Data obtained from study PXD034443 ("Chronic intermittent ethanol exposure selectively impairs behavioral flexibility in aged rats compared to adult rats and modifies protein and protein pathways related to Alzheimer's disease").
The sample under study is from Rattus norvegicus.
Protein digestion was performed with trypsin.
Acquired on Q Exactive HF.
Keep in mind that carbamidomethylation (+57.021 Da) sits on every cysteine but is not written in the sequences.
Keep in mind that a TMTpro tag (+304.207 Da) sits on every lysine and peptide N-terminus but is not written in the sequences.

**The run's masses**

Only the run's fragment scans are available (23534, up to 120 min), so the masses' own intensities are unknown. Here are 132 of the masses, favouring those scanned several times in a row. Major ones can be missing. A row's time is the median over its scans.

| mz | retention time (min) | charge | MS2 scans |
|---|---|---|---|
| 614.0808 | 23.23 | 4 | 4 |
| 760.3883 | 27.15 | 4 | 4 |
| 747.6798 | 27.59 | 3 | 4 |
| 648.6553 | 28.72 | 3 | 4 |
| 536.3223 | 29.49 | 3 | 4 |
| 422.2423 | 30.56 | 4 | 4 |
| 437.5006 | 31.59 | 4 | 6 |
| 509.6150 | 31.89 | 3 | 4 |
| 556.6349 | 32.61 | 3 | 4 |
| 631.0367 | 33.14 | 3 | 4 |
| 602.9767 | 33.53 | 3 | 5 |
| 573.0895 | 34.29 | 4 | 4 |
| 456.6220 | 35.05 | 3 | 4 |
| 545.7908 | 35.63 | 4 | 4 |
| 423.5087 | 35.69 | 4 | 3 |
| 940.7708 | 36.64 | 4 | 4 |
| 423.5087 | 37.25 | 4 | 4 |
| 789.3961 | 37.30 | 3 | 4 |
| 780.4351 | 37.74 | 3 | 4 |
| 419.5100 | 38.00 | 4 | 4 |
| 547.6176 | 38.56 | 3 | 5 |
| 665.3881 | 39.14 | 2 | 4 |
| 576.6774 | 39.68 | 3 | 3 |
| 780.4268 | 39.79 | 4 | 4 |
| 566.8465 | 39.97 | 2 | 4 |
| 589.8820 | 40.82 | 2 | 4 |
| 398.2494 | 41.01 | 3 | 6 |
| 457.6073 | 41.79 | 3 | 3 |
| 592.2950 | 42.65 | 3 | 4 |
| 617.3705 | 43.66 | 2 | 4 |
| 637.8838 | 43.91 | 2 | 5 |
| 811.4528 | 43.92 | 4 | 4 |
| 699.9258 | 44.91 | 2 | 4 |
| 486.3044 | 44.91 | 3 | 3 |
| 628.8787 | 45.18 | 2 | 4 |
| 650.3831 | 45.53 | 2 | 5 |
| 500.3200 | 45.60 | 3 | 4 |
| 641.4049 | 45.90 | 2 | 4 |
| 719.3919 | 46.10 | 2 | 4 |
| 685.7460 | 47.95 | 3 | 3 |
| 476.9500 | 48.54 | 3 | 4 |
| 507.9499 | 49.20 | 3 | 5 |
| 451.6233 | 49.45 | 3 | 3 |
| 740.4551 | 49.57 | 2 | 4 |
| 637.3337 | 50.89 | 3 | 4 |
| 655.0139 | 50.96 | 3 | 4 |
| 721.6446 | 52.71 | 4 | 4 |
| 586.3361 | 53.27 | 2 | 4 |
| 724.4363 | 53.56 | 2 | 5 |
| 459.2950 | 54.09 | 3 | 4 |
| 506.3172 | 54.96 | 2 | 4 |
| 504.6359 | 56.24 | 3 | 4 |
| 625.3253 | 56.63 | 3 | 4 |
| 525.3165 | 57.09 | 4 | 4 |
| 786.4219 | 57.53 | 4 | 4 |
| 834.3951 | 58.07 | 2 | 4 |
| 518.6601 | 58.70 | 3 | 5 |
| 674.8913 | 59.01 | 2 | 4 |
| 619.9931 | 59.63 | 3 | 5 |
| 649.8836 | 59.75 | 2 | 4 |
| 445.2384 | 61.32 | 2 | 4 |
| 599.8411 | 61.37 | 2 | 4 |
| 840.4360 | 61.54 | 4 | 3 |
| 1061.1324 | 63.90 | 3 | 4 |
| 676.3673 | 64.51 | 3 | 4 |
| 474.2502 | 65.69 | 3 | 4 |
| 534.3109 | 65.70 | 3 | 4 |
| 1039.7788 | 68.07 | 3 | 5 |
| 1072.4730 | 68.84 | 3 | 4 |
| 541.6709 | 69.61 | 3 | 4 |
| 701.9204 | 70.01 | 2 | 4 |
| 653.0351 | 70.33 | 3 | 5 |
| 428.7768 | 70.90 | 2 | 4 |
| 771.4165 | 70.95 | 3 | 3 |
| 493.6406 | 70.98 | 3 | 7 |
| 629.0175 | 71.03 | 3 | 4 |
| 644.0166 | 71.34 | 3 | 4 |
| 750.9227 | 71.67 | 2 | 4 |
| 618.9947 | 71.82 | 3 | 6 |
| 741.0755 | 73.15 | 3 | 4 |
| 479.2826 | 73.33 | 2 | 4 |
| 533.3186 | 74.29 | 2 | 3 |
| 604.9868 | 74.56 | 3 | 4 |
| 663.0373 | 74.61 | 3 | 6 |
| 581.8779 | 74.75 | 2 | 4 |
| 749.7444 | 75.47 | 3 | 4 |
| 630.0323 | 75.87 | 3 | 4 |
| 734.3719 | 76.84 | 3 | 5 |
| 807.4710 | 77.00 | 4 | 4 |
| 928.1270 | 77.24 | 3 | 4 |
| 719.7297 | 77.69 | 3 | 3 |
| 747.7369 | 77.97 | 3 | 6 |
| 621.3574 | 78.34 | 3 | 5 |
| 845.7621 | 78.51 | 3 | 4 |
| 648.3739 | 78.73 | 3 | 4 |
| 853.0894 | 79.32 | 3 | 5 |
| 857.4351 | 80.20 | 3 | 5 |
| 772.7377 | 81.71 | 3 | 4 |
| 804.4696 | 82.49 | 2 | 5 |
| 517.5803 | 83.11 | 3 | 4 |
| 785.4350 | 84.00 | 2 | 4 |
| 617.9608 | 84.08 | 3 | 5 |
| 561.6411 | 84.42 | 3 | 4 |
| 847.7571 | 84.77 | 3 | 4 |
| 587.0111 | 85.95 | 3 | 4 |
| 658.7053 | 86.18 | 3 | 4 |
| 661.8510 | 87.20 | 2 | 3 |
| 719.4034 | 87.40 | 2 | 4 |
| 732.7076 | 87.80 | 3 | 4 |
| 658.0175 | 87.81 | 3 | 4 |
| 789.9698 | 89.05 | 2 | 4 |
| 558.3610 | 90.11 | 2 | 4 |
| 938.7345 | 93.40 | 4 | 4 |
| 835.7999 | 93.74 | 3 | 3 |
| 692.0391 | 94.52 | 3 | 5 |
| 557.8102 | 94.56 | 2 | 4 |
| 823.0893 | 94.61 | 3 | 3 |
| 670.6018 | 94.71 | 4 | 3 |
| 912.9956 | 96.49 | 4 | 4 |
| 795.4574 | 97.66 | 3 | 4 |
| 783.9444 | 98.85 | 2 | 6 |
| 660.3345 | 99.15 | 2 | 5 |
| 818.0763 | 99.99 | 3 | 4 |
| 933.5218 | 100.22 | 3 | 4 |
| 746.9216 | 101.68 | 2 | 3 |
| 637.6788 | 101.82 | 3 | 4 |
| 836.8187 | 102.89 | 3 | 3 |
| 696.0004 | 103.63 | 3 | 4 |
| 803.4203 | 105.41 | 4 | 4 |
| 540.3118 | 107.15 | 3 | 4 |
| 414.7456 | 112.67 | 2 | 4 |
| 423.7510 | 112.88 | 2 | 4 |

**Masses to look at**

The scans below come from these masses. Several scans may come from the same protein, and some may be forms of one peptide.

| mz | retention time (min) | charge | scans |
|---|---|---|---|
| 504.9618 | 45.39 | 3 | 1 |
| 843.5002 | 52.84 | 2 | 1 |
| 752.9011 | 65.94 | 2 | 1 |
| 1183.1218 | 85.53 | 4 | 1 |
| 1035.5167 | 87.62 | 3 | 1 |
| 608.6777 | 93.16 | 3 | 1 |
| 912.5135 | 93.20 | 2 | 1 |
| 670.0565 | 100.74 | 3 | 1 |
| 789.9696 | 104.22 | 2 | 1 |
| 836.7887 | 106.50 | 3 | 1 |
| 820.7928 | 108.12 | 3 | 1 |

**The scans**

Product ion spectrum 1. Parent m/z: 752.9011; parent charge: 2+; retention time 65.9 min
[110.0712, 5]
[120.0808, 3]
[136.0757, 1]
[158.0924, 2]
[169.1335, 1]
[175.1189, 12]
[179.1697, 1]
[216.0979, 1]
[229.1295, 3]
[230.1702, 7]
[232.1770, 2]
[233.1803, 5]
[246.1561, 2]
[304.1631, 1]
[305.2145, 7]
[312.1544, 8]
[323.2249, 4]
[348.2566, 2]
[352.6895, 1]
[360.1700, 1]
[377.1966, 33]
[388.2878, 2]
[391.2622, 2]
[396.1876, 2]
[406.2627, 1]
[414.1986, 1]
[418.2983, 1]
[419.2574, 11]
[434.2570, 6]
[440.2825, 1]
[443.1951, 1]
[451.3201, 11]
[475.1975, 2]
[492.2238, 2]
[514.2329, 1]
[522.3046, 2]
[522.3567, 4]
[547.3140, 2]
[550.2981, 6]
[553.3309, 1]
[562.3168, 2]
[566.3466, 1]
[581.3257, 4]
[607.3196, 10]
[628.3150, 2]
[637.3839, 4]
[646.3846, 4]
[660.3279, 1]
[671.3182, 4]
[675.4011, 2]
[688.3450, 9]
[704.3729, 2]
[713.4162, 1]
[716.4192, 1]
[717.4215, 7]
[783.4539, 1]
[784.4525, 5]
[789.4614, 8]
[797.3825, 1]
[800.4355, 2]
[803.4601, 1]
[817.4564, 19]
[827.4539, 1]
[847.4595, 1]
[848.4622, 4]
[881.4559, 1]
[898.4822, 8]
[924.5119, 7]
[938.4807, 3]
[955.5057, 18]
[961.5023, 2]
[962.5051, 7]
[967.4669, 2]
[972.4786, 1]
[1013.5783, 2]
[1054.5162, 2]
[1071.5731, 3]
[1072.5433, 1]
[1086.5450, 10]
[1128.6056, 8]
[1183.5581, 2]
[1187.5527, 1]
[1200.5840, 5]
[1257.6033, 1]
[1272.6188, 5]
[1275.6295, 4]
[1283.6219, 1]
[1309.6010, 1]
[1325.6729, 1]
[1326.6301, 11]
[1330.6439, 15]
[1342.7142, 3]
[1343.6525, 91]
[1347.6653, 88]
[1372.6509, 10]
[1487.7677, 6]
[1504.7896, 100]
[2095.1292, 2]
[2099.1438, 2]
Match: NMGPLPVDMAR [99%]
From: non-specific serine/threonine protein kinase (Mast3, A0A8I6A5R8)
Marked peaks: prec = 1504.79, y3 = 377.20, b5 = 817.46, y9 = 955.51, y1 = 175.12, b1 = 419.26, y10 = 1086.55, b3 = 607.32, y6 = 688.35, b8 = 1128.61, y8 = 898.48, a5 = 789.46, internal PVD = 312.15, tag ion = 305.21, b2 = 550.30, y6-NH3 = 671.32, y2-NH3 = 229.13, y9-NH3 = 938.48, a2 = 522.30, y4 = 492.22, b7 = 1013.58, y1-NH3 = 158.09, y2 = 246.16, b4 = 704.37, a1 = 391.26, y4-NH3 = 475.20, b5-NH3 = 800.44, internal PVDMA = 514.23, internal PVDM = 443.20, y3-NH3 = 360.17, y8-NH3 = 881.46

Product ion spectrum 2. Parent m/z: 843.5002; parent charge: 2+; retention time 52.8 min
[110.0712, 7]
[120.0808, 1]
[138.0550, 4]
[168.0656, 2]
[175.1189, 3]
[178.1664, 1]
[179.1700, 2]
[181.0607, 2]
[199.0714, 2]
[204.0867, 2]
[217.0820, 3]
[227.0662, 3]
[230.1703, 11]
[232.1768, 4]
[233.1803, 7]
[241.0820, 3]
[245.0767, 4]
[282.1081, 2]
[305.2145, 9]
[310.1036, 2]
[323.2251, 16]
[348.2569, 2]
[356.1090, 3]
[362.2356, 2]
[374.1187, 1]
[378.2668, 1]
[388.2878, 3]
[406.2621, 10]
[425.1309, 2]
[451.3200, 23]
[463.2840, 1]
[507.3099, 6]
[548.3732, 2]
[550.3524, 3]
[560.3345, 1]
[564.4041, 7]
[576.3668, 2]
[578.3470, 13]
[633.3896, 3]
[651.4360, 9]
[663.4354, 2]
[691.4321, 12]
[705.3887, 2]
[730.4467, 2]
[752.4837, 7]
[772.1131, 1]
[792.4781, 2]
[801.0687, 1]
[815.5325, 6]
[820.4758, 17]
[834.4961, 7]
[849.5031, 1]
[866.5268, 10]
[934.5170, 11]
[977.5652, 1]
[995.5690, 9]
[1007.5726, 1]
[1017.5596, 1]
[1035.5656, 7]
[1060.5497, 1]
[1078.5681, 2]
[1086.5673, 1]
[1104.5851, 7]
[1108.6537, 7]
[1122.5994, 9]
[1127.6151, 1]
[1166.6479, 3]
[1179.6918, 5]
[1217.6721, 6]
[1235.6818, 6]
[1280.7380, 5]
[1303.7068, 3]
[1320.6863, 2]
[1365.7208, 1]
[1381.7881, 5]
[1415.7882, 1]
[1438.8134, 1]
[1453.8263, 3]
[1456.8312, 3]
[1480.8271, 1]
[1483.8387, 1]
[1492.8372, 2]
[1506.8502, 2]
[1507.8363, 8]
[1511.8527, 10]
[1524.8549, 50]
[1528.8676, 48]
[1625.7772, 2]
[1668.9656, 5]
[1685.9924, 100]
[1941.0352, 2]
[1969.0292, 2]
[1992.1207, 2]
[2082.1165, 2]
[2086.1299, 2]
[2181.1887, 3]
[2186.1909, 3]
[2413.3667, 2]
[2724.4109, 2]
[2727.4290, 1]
Match: TTALENTSIK [99%]
From: non-specific serine/threonine protein kinase (Mast3, A0A8I6A5R8)
Marked peaks: prec = 1685.99, y1 = 451.32, b5 = 820.48, b3 = 578.35, b4 = 691.43, b6 = 934.52, y5 = 866.53, b1 = 406.26, b8 = 1122.60, tag ion = 305.21, y6 = 995.57, y3 = 651.44, y4 = 752.48, b7 = 1035.57, b8-H2O = 1104.59, y2 = 564.40, prec-H2O++ = 834.50, y7 = 1108.65, b9-H2O = 1217.67, b9 = 1235.68, b2 = 507.31, y9 = 1280.74, y8 = 1179.69, a3 = 550.35, a5 = 792.48, a4 = 663.44, b7-H2O = 1017.56, a7 = 1007.57, b3-H2O = 560.33, a1 = 378.27, y6-H2O = 977.57, y5-NH3 = 849.50

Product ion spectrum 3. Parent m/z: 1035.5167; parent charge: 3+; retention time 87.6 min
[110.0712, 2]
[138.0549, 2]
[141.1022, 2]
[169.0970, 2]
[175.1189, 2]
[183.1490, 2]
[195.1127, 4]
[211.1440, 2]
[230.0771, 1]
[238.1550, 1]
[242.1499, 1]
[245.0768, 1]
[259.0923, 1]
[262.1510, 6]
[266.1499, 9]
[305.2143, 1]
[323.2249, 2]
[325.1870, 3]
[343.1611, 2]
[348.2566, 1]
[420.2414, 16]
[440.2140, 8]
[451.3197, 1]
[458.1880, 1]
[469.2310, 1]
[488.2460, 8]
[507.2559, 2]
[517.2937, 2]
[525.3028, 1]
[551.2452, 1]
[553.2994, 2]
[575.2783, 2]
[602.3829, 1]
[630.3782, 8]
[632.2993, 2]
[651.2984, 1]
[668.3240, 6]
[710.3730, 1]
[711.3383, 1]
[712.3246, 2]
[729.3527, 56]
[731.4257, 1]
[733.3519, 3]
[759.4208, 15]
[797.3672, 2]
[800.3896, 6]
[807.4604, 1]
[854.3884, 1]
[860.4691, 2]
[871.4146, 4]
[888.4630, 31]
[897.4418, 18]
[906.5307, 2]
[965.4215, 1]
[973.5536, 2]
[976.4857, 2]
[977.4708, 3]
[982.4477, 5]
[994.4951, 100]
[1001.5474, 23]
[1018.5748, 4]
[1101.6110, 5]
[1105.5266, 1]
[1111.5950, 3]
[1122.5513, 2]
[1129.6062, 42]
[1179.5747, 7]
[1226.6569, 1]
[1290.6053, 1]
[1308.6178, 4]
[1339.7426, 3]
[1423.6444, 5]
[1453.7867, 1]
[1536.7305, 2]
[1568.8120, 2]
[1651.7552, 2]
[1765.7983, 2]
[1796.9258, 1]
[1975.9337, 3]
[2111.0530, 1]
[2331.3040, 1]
Match: DPLEEIQPLNDLDEGQPPAPGSPESR [99%]
From: non-specific serine/threonine protein kinase (Mast3, A0A8I6A5R8)
Marked peaks: y10 = 994.50, y7 = 729.35, b7 = 1129.61, b5 = 888.46, b6 = 1001.55, y9 = 897.44, b1 = 420.24, b4 = 759.42, internal PPA = 266.15, internal PLND = 440.21, b3 = 630.38, y4 = 488.25, y12 = 1179.57, y8 = 800.39, y2 = 262.15, internal PLNDLD = 668.32, y14 = 1423.64, a7 = 1101.61, y13 = 1308.62, internal PP = 195.11, y10-NH3 = 977.47, y19 = 1975.93, b9 = 1339.74, b7-H2O = 1111.60, internal PLN = 325.19, y6 = 632.30, y15 = 1536.73, internal PL-CO = 183.15, a5 = 860.47, internal PA = 169.10, a6 = 973.55, y1 = 175.12, b2 = 517.29, internal PA-CO = 141.10, y10-H2O = 976.49, b11 = 1568.81, y14++ = 712.32, internal PL = 211.14, y17 = 1765.80, y16 = 1651.76, internal PPAPGS = 507.26, y5 = 575.28, internal PLNDL = 553.30, internal LND = 343.16, y11 = 1122.55, internal EE = 259.09, internal NDLD = 458.19, b8 = 1226.66, a3 = 602.38, b16 = 2111.05, internal DE = 245.08, y11-NH3 = 1105.53, internal ND = 230.08, internal PLEEIQ = 710.37, y13-H2O = 1290.61, tag ion = 305.21, internal IQ = 242.15, internal PLEE = 469.23, b10 = 1453.79, y7-H2O = 711.34, b13 = 1796.93, a4 = 731.43

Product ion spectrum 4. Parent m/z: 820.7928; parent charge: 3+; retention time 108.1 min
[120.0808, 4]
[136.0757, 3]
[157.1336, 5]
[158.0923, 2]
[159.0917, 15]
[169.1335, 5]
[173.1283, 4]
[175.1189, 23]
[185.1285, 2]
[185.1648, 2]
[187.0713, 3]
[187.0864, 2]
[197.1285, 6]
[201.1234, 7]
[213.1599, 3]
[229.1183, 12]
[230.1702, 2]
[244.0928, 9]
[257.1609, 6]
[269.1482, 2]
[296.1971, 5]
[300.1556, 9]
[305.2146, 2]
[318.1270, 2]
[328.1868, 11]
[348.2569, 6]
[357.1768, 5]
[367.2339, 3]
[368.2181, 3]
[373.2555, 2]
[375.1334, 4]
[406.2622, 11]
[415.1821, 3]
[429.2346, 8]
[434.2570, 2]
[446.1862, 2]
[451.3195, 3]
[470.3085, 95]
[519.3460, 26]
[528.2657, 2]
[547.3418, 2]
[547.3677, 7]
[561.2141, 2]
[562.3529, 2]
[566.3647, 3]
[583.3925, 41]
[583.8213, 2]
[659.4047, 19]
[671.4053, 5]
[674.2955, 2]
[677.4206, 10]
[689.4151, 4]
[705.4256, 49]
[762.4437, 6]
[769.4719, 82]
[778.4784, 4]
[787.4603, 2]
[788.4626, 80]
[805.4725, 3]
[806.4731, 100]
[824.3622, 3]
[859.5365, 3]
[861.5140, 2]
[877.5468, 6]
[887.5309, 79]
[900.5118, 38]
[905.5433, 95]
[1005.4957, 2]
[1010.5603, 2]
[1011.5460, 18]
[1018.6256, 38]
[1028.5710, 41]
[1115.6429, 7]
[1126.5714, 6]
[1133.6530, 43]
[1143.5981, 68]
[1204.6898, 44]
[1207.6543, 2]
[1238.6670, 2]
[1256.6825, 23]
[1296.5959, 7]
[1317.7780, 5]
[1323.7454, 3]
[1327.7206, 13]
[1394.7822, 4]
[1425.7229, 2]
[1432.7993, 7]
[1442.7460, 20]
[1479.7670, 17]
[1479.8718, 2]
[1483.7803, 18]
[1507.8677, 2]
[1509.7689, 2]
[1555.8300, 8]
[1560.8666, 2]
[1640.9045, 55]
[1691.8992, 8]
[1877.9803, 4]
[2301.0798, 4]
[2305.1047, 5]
Match: TLWTVLDAIDQMWLPVVR [99%]
From: Phosphoglycerate mutase 1 (Pgam1, P25113)
Marked peaks: b4 = 806.47, y4 = 470.31, b5 = 905.54, y6 = 769.47, b4-H2O = 788.46, b5-H2O = 887.53, y9 = 1143.60, b3 = 705.43, b8 = 1204.69, b7 = 1133.65, y8 = 1028.57, y5 = 583.39, b6 = 1018.63, y7 = 900.51, b2 = 519.35, y1 = 175.12, y10 = 1256.68, y12 = 1442.75, y8-NH3 = 1011.55, W immonium = 159.09, y11 = 1327.72, internal LD = 229.12, internal VLD = 328.19, b1 = 406.26, internal LDA = 300.16, internal DQ = 244.09, internal TVLD = 429.23, y13 = 1555.83, b12 = 1691.90, internal TV = 201.12, b10 = 1432.80, b7-H2O = 1115.64, internal PV = 197.13, y2-NH3 = 257.16, a5 = 877.55, y9-NH3 = 1126.57, internal IDQ = 357.18, internal PV-CO = 169.13, b9 = 1317.78, internal PVV = 296.20, internal AI-CO = 157.13, b13 = 1877.98, internal DQM = 375.13, internal TV-CO = 173.13, a4 = 778.48, y5-NH3 = 566.36, internal DAID = 415.18, internal DA = 187.07, internal VL = 213.16, internal AI = 185.13, tag ion = 305.21, internal MW = 318.13, b11 = 1560.87, internal MWLP = 528.27, internal VL-CO = 185.16, internal DQMW = 561.21, y12-NH3 = 1425.72, y3 = 373.26, internal QMW = 446.19, y10-H2O = 1238.67, y1-NH3 = 158.09

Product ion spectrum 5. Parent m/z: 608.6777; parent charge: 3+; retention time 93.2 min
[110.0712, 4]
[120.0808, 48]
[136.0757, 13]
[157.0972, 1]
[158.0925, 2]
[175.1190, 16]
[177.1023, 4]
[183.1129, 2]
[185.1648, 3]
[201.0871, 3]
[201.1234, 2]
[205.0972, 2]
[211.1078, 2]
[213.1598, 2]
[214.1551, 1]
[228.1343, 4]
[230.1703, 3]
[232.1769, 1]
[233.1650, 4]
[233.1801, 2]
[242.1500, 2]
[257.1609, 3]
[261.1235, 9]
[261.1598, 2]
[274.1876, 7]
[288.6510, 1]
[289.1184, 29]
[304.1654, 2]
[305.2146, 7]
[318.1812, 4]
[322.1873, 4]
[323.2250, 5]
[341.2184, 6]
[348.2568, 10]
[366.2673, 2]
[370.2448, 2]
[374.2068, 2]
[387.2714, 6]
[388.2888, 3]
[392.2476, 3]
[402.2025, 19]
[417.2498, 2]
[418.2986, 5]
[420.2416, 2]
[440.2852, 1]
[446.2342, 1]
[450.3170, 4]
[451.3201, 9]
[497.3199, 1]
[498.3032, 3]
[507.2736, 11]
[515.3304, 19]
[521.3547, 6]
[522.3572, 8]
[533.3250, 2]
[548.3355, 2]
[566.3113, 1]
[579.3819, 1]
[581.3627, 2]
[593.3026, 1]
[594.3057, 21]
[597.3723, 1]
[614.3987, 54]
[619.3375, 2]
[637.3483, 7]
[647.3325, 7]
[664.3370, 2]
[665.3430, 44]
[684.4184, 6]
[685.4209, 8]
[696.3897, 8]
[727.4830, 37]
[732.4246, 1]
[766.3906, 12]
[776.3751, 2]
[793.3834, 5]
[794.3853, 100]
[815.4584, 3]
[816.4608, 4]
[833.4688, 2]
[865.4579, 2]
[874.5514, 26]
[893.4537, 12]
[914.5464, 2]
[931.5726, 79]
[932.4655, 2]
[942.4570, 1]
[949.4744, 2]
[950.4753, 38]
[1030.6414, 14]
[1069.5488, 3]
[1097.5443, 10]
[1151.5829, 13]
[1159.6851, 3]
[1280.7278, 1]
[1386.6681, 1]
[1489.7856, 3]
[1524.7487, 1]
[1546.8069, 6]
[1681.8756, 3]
Match: SDSAEVGFIVQLVR [99%]
From: non-specific serine/threonine protein kinase (Mast3, A0A8I6A5R8)
Marked peaks: b5 = 794.39, y8 = 931.57, y5 = 614.40, F immonium = 120.08, b4 = 665.34, b7 = 950.48, y6 = 727.48, y7 = 874.55, b3 = 594.31, y4 = 515.33, y1 = 175.12, y9 = 1030.64, a5 = 766.39, b6 = 893.45, b2 = 507.27, b8 = 1097.54, tag ion = 305.21, y2 = 274.19, a4 = 637.35, b4-H2O = 647.33, y3 = 387.27, internal IVQ = 341.22, internal GF-CO = 177.10, internal FI-CO = 233.17, internal VQ = 228.13, internal GFI = 318.18, a8 = 1069.55, internal IV-CO = 185.16, y4-NH3 = 498.30, b1 = 392.25, y10 = 1159.69, internal AE = 201.09, y2-NH3 = 257.16, internal FI = 261.16, internal IV = 213.16, internal GF = 205.10, b5-H2O = 776.38, internal VGFI = 417.25, y1-NH3 = 158.09, y3-NH3 = 370.24, b7-H2O = 932.47, internal VGF = 304.17, y8-NH3 = 914.55, internal QL = 242.15, a6 = 865.46, y5-NH3 = 597.37, a3 = 566.31, y4-H2O = 497.32, internal VQLV = 440.29, internal VG = 157.10, internal QL-CO = 214.16

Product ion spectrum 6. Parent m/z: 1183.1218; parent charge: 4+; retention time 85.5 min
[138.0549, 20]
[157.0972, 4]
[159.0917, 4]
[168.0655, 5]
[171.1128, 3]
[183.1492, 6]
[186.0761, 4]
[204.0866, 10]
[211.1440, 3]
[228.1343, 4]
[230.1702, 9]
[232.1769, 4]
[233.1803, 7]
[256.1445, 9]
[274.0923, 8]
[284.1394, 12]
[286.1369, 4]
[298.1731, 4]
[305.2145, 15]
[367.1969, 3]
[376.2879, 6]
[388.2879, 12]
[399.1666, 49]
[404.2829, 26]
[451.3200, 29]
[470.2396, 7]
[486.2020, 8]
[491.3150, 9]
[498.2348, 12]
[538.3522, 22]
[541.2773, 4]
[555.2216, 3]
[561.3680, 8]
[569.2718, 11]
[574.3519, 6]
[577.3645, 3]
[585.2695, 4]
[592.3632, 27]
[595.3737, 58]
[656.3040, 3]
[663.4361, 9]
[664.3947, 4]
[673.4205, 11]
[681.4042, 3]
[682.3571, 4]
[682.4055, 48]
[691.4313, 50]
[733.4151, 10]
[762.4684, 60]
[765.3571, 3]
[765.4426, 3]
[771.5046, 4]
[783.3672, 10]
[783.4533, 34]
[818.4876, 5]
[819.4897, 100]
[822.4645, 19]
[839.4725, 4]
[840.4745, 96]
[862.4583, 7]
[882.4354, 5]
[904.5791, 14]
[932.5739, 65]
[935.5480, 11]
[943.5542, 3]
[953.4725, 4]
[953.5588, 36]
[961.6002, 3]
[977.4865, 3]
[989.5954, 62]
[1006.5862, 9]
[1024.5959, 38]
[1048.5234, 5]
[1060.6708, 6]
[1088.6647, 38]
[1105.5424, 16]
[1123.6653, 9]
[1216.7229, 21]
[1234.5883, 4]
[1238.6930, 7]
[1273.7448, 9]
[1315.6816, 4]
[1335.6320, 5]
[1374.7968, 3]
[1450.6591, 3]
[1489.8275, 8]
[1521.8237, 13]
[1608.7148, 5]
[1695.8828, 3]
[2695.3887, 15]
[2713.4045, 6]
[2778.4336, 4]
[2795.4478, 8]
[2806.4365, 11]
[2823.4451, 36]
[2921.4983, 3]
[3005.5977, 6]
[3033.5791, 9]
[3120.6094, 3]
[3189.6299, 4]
Match: VSTVAGIGVQGTDTEGGEEGDKQPISSPWDVALGTSGSK [99%]
From: NHL repeat containing 2 (Nhlrc2, A0ABK0M4I3)
Marked peaks: b6 = 819.49, y6 = 840.47, b7 = 932.57, b8 = 989.60, b5 = 762.47, y3 = 595.37, b4 = 691.43, internal PWD = 399.17, y4 = 682.41, b9 = 1088.66, y8 = 1024.60, y7 = 953.56, y5 = 783.45, y1 = 451.32, b3 = 592.36, b1 = 404.28, y2 = 538.35, b10 = 1216.72, y6-H2O = 822.46, tag ion = 305.21, a7 = 904.58, y12 = 1521.82, internal PW = 284.14, internal PWDV = 498.23, y7-H2O = 935.55, b4-H2O = 673.42, b23-H2O = 2806.44, internal PWDVA = 569.27, internal GDKQ = 733.42, y9 = 1123.67, b11 = 1273.74, b2 = 491.32, internal PW-CO = 256.14, a4 = 663.44, y8-H2O = 1006.59, b13 = 1489.83, internal SPWD = 486.20, internal KQ = 561.37, y10 = 1238.69, internal PI-CO = 183.15, b3-H2O = 574.35, a9 = 1060.67, a1 = 376.29, W immonium = 159.09, internal PWDVAL = 682.36, internal KQPI = 771.50, y4-H2O = 664.39, internal GV = 157.10, internal VQ = 228.13, y5-H2O = 765.44, internal VA = 171.11, internal PI = 211.14, b24 = 2921.50, a8 = 961.60, y3-H2O = 577.36, y14 = 1695.88, b12 = 1374.80

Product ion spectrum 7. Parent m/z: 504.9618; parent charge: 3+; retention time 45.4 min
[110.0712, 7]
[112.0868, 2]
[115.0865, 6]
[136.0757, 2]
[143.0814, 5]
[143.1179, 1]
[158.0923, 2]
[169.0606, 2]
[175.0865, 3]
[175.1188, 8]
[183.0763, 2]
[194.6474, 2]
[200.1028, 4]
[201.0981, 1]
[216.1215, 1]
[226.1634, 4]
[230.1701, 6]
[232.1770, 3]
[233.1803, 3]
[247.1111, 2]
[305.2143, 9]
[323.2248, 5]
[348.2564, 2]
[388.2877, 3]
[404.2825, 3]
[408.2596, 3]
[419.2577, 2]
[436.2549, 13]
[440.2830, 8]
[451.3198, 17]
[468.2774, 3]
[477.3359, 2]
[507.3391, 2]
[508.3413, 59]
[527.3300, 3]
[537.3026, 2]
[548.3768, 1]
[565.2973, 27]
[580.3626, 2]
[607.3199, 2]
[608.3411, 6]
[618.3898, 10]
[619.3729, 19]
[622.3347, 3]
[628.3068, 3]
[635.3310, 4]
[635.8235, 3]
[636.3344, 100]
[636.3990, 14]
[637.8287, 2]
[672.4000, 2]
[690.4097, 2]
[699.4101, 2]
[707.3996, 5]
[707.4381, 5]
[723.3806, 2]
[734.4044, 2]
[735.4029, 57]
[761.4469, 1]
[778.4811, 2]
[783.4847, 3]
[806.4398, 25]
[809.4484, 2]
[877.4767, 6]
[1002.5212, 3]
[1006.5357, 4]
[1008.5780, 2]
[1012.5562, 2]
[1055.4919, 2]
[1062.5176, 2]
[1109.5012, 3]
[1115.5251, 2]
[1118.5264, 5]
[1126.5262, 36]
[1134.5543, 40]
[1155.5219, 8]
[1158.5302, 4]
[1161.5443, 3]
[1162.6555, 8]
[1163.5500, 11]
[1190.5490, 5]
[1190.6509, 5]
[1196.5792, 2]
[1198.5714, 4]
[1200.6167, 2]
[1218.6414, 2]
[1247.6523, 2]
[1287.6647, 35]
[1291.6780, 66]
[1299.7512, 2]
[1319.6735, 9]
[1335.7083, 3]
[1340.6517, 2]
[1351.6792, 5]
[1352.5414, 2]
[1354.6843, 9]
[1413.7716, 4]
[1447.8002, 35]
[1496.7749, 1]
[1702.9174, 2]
Match: MEAVAAQGK [99%]
From: Phosphoglycerate mutase 1 (Pgam1, P25113) (or a close relative)
Marked peaks: b3 = 636.33, y2 = 508.34, b4 = 735.40, b2 = 565.30, b5 = 806.44, y3-NH3 = 619.37, y1 = 451.32, y3 = 636.40, b1 = 436.25, y3-H2O = 618.39, tag ion = 305.21, a3 = 608.34, b6 = 877.48, internal AA-CO = 115.09, y4 = 707.44, internal AA = 143.08, internal AQ = 200.10, y1++ = 226.16, a1 = 408.26, y5 = 778.48, a2 = 537.30, y4-NH3 = 690.41, y5-NH3 = 761.45

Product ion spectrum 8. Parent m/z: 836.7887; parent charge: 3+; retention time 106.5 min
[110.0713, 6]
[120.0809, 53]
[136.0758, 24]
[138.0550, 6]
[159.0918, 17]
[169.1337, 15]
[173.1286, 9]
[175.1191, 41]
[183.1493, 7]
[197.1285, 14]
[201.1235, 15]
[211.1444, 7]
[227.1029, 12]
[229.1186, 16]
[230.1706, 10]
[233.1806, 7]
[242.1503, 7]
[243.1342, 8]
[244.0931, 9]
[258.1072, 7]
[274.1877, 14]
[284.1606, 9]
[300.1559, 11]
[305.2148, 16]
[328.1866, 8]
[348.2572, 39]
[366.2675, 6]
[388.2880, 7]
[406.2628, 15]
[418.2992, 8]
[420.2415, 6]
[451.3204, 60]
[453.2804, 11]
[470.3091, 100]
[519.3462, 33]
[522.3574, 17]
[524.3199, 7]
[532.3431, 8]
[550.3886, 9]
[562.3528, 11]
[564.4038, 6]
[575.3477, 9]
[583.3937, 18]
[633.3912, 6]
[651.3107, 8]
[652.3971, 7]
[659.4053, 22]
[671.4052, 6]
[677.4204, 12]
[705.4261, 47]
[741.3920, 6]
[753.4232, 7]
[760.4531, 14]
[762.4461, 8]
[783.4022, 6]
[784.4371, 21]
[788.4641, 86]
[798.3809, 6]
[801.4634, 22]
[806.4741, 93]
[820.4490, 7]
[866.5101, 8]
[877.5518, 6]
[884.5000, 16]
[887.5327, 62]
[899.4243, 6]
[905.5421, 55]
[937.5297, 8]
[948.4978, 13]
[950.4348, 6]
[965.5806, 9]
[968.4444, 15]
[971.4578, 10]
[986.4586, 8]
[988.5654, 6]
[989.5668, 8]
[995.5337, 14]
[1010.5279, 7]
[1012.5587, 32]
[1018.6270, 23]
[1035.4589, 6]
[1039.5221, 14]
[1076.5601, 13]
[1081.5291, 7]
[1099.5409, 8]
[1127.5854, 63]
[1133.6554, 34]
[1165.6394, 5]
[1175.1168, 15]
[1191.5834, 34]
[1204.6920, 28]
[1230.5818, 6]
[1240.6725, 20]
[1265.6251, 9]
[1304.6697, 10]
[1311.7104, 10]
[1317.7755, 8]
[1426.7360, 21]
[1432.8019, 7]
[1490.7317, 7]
Relative to scan 4, this peptide measures about 47.99 Da heavier. Recurring here: that scan's b6, b7, b8, b9, b10, y1, y4 and y5. Moved by the same mass: that scan's y7 to 948.50, y8 to 1076.56, y9 to 1191.58, y10 to 1304.67, y12 to 1490.73.
Match: TLWTVLDAIDQM(ox)W(diox)LPVVR [90%]
From: Phosphoglycerate mutase 1 (Pgam1, P25113)
Marked peaks: y4 = 470.31, b4 = 806.47, b4-H2O = 788.46, y9-CH4SO = 1127.59, b5-H2O = 887.53, b5 = 905.54, b3 = 705.43, y1 = 175.12, b7 = 1133.66, y9 = 1191.58, b2 = 519.35, y8-CH4SO = 1012.56, b8 = 1204.69, b6 = 1018.63, y6 = 801.46, y12-CH4SO = 1426.74, y6-NH3 = 784.44, y10-CH4SO = 1240.67, y5 = 583.39, W immonium = 159.09, internal LD = 229.12, tag ion = 305.21, y7-CH4SO = 884.50, b1 = 406.26, internal PV-CO = 169.13, internal TV = 201.12, y2 = 274.19, internal PV = 197.13, y7 = 948.50, y8 = 1076.56, y4-NH3 = 453.28, internal LDA = 300.16, y11-CH4SO = 1311.71, y10 = 1304.67, internal DQ = 244.09, internal TV-CO = 173.13, b9 = 1317.78, internal VLD = 328.19, internal LP-CO = 183.15, internal LP = 211.14, y12 = 1490.73, b10 = 1432.80, a5 = 877.55

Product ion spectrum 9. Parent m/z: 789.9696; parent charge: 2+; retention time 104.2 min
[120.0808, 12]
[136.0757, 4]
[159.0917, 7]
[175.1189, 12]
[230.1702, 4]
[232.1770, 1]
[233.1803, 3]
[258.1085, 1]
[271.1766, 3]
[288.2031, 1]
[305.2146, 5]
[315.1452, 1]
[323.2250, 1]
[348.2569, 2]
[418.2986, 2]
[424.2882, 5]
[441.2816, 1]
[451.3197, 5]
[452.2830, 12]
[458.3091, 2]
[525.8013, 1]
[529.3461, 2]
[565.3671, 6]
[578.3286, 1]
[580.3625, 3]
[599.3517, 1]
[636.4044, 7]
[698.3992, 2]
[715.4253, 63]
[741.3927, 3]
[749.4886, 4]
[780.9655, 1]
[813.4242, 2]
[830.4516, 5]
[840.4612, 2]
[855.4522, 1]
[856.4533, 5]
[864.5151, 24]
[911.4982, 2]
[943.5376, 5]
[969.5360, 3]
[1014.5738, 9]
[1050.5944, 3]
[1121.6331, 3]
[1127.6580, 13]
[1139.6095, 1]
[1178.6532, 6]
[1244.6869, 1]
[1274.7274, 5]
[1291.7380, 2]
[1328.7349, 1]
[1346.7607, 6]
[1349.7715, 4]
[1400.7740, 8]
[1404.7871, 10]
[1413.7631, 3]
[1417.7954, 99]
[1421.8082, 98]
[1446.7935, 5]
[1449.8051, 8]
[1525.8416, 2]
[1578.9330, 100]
Match: FLALDWAGLLR [99%]
From: non-specific serine/threonine protein kinase (Mast3, A0A8I6A5R8)
Marked peaks: prec = 1578.93, y6 = 715.43, b5 = 864.52, y10 = 1127.66, b1 = 452.28, y1 = 175.12, F immonium = 120.08, y9 = 1014.57, b3 = 636.40, W immonium = 159.09, b2 = 565.37, b8 = 1178.65, y8 = 943.54, a1 = 424.29, y7 = 830.45, tag ion = 305.21, b4 = 749.49, y2-NH3 = 271.18, b7 = 1121.63, b6 = 1050.59, y5 = 529.35, y6-NH3 = 698.40, y4 = 458.31, b9 = 1291.74, y7-NH3 = 813.42, prec-H2O++ = 780.97, internal WAG = 315.15, y2 = 288.20, y4-NH3 = 441.28

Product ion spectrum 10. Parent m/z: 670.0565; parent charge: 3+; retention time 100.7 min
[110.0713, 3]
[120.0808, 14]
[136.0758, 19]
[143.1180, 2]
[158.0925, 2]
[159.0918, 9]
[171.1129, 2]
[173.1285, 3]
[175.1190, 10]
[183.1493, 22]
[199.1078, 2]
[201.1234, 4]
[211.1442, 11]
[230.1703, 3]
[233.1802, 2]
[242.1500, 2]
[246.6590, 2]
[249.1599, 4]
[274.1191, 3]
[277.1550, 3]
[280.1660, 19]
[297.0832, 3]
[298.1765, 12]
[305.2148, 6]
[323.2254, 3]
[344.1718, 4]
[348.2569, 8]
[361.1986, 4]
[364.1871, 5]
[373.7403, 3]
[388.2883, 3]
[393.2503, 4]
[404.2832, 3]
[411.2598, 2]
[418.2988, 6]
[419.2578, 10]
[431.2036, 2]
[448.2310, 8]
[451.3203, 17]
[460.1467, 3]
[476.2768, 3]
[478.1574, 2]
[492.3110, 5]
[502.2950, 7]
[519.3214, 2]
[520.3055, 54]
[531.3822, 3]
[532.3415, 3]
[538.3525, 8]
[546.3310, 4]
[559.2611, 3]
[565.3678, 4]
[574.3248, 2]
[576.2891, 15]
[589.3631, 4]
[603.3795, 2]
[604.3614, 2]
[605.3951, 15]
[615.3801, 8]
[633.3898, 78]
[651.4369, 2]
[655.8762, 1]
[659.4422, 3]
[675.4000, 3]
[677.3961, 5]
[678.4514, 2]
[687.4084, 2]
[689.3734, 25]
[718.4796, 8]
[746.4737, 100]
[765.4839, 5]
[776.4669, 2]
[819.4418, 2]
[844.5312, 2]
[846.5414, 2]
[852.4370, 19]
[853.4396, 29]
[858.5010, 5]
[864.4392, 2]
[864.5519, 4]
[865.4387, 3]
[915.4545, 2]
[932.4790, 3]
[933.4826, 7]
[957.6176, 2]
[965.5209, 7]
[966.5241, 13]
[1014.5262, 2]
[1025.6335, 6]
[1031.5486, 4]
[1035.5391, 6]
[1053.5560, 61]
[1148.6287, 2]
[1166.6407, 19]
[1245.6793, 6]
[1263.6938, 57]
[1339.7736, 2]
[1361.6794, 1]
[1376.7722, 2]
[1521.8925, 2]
Match: NTLLPLSLYIQSWR [99%]
From: NADH dehydrogenase (ubiquinone) complex I, assembly factor 6 (Ndufaf6, D3ZN43)
Marked peaks: b4 = 746.47, b3 = 633.39, b2 = 520.31, y5 = 689.37, internal LP-CO = 183.15, Y immonium = 136.08, internal PLS-H2O = 280.17, y6 = 852.44, a3 = 605.40, y4 = 576.29, internal PLS = 298.18, internal LP = 211.14, b1 = 419.26, y1 = 175.12, W immonium = 159.09, a4 = 718.48, y3 = 448.23, b3-H2O = 615.38, b2-H2O = 502.30, y7 = 965.52, b7-H2O = 1025.63, tag ion = 305.21, internal SLY = 364.19, a2 = 492.31, y2 = 361.20, internal LY-CO = 249.16, internal LS = 201.12, y2-NH3 = 344.17, internal LS-CO = 173.13, y4-NH3 = 559.26, internal SW = 274.12, internal LY = 277.16, internal LPLS = 411.26, internal PLSLY = 574.32, internal IQ = 242.15, y1-NH3 = 158.09, y3-NH3 = 431.20, internal PLSLYI = 687.41

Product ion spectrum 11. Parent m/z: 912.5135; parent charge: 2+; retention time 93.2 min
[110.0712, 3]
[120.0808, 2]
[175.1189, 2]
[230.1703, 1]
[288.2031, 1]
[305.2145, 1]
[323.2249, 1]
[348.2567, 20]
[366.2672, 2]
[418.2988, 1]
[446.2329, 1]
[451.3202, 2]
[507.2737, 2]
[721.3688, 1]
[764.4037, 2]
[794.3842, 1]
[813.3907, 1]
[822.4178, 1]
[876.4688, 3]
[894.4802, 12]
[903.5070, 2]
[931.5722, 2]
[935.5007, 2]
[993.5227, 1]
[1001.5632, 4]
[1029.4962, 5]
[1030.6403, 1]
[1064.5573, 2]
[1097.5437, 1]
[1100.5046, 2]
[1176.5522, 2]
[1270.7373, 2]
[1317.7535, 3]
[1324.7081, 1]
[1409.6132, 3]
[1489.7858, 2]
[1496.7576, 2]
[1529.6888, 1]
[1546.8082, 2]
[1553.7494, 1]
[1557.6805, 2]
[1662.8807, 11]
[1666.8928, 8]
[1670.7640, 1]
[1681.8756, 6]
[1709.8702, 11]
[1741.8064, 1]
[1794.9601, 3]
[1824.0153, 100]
Same neutral mass as scan 5, at another charge and at about the same time. Shared peaks include scan 5's b2, b5, b8, y1, y8 and y9.
Match: SDSAEVGFIVQLVR [90%]
From: non-specific serine/threonine protein kinase (Mast3, A0A8I6A5R8)
Marked peaks: prec = 1824.02, y12 = 1317.75, F immonium = 120.08, y1 = 175.12, b2 = 507.27, prec-H2O++ = 903.51, y8 = 931.57, b8 = 1097.54, y9 = 1030.64, tag ion = 305.21, b5 = 794.38

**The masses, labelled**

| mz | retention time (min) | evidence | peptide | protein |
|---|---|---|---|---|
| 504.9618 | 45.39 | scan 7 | MEAVAAQGK | Pgam1 (or a close relative) |
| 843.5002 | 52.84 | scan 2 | TTALENTSIK | Mast3 |
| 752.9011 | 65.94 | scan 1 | NMGPLPVDMAR | Mast3 |
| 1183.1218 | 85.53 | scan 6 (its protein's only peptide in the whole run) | VSTVAGIGVQGTDTEGGEEGDKQPISSPWDVALGTSGSK | Nhlrc2 (rests on one peptide) |
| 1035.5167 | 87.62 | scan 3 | DPLEEIQPLNDLDEGQPPAPGSPESR | Mast3 |
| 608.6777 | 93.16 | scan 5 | SDSAEVGFIVQLVR | Mast3 |
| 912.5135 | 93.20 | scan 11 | SDSAEVGFIVQLVR | Mast3 |
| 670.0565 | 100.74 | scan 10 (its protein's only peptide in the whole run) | NTLLPLSLYIQSWR | Ndufaf6 (rests on one peptide) |
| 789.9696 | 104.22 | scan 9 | FLALDWAGLLR | Mast3 |
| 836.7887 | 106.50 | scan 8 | TLWTVLDAIDQM(ox)W(diox)LPVVR | Pgam1 |
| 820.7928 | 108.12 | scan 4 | TLWTVLDAIDQMWLPVVR | Pgam1 |

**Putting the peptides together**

- Scans 1, 2, 3, 5, 9 and 11: 5 peptides of non-specific serine/threonine protein kinase (Mast3, A0A8I6A5R8). These scans cover residues 288-301, 358-383, 489-499, 671-681 and 1059-1068 of its 1330 residues.
- Scans 4, 7 and 8: 2 peptides of Phosphoglycerate mutase 1 (Pgam1, P25113). These scans cover residues 66-83 and 243-251 of its 254 residues. 1 of the peptides could also come from a close relative.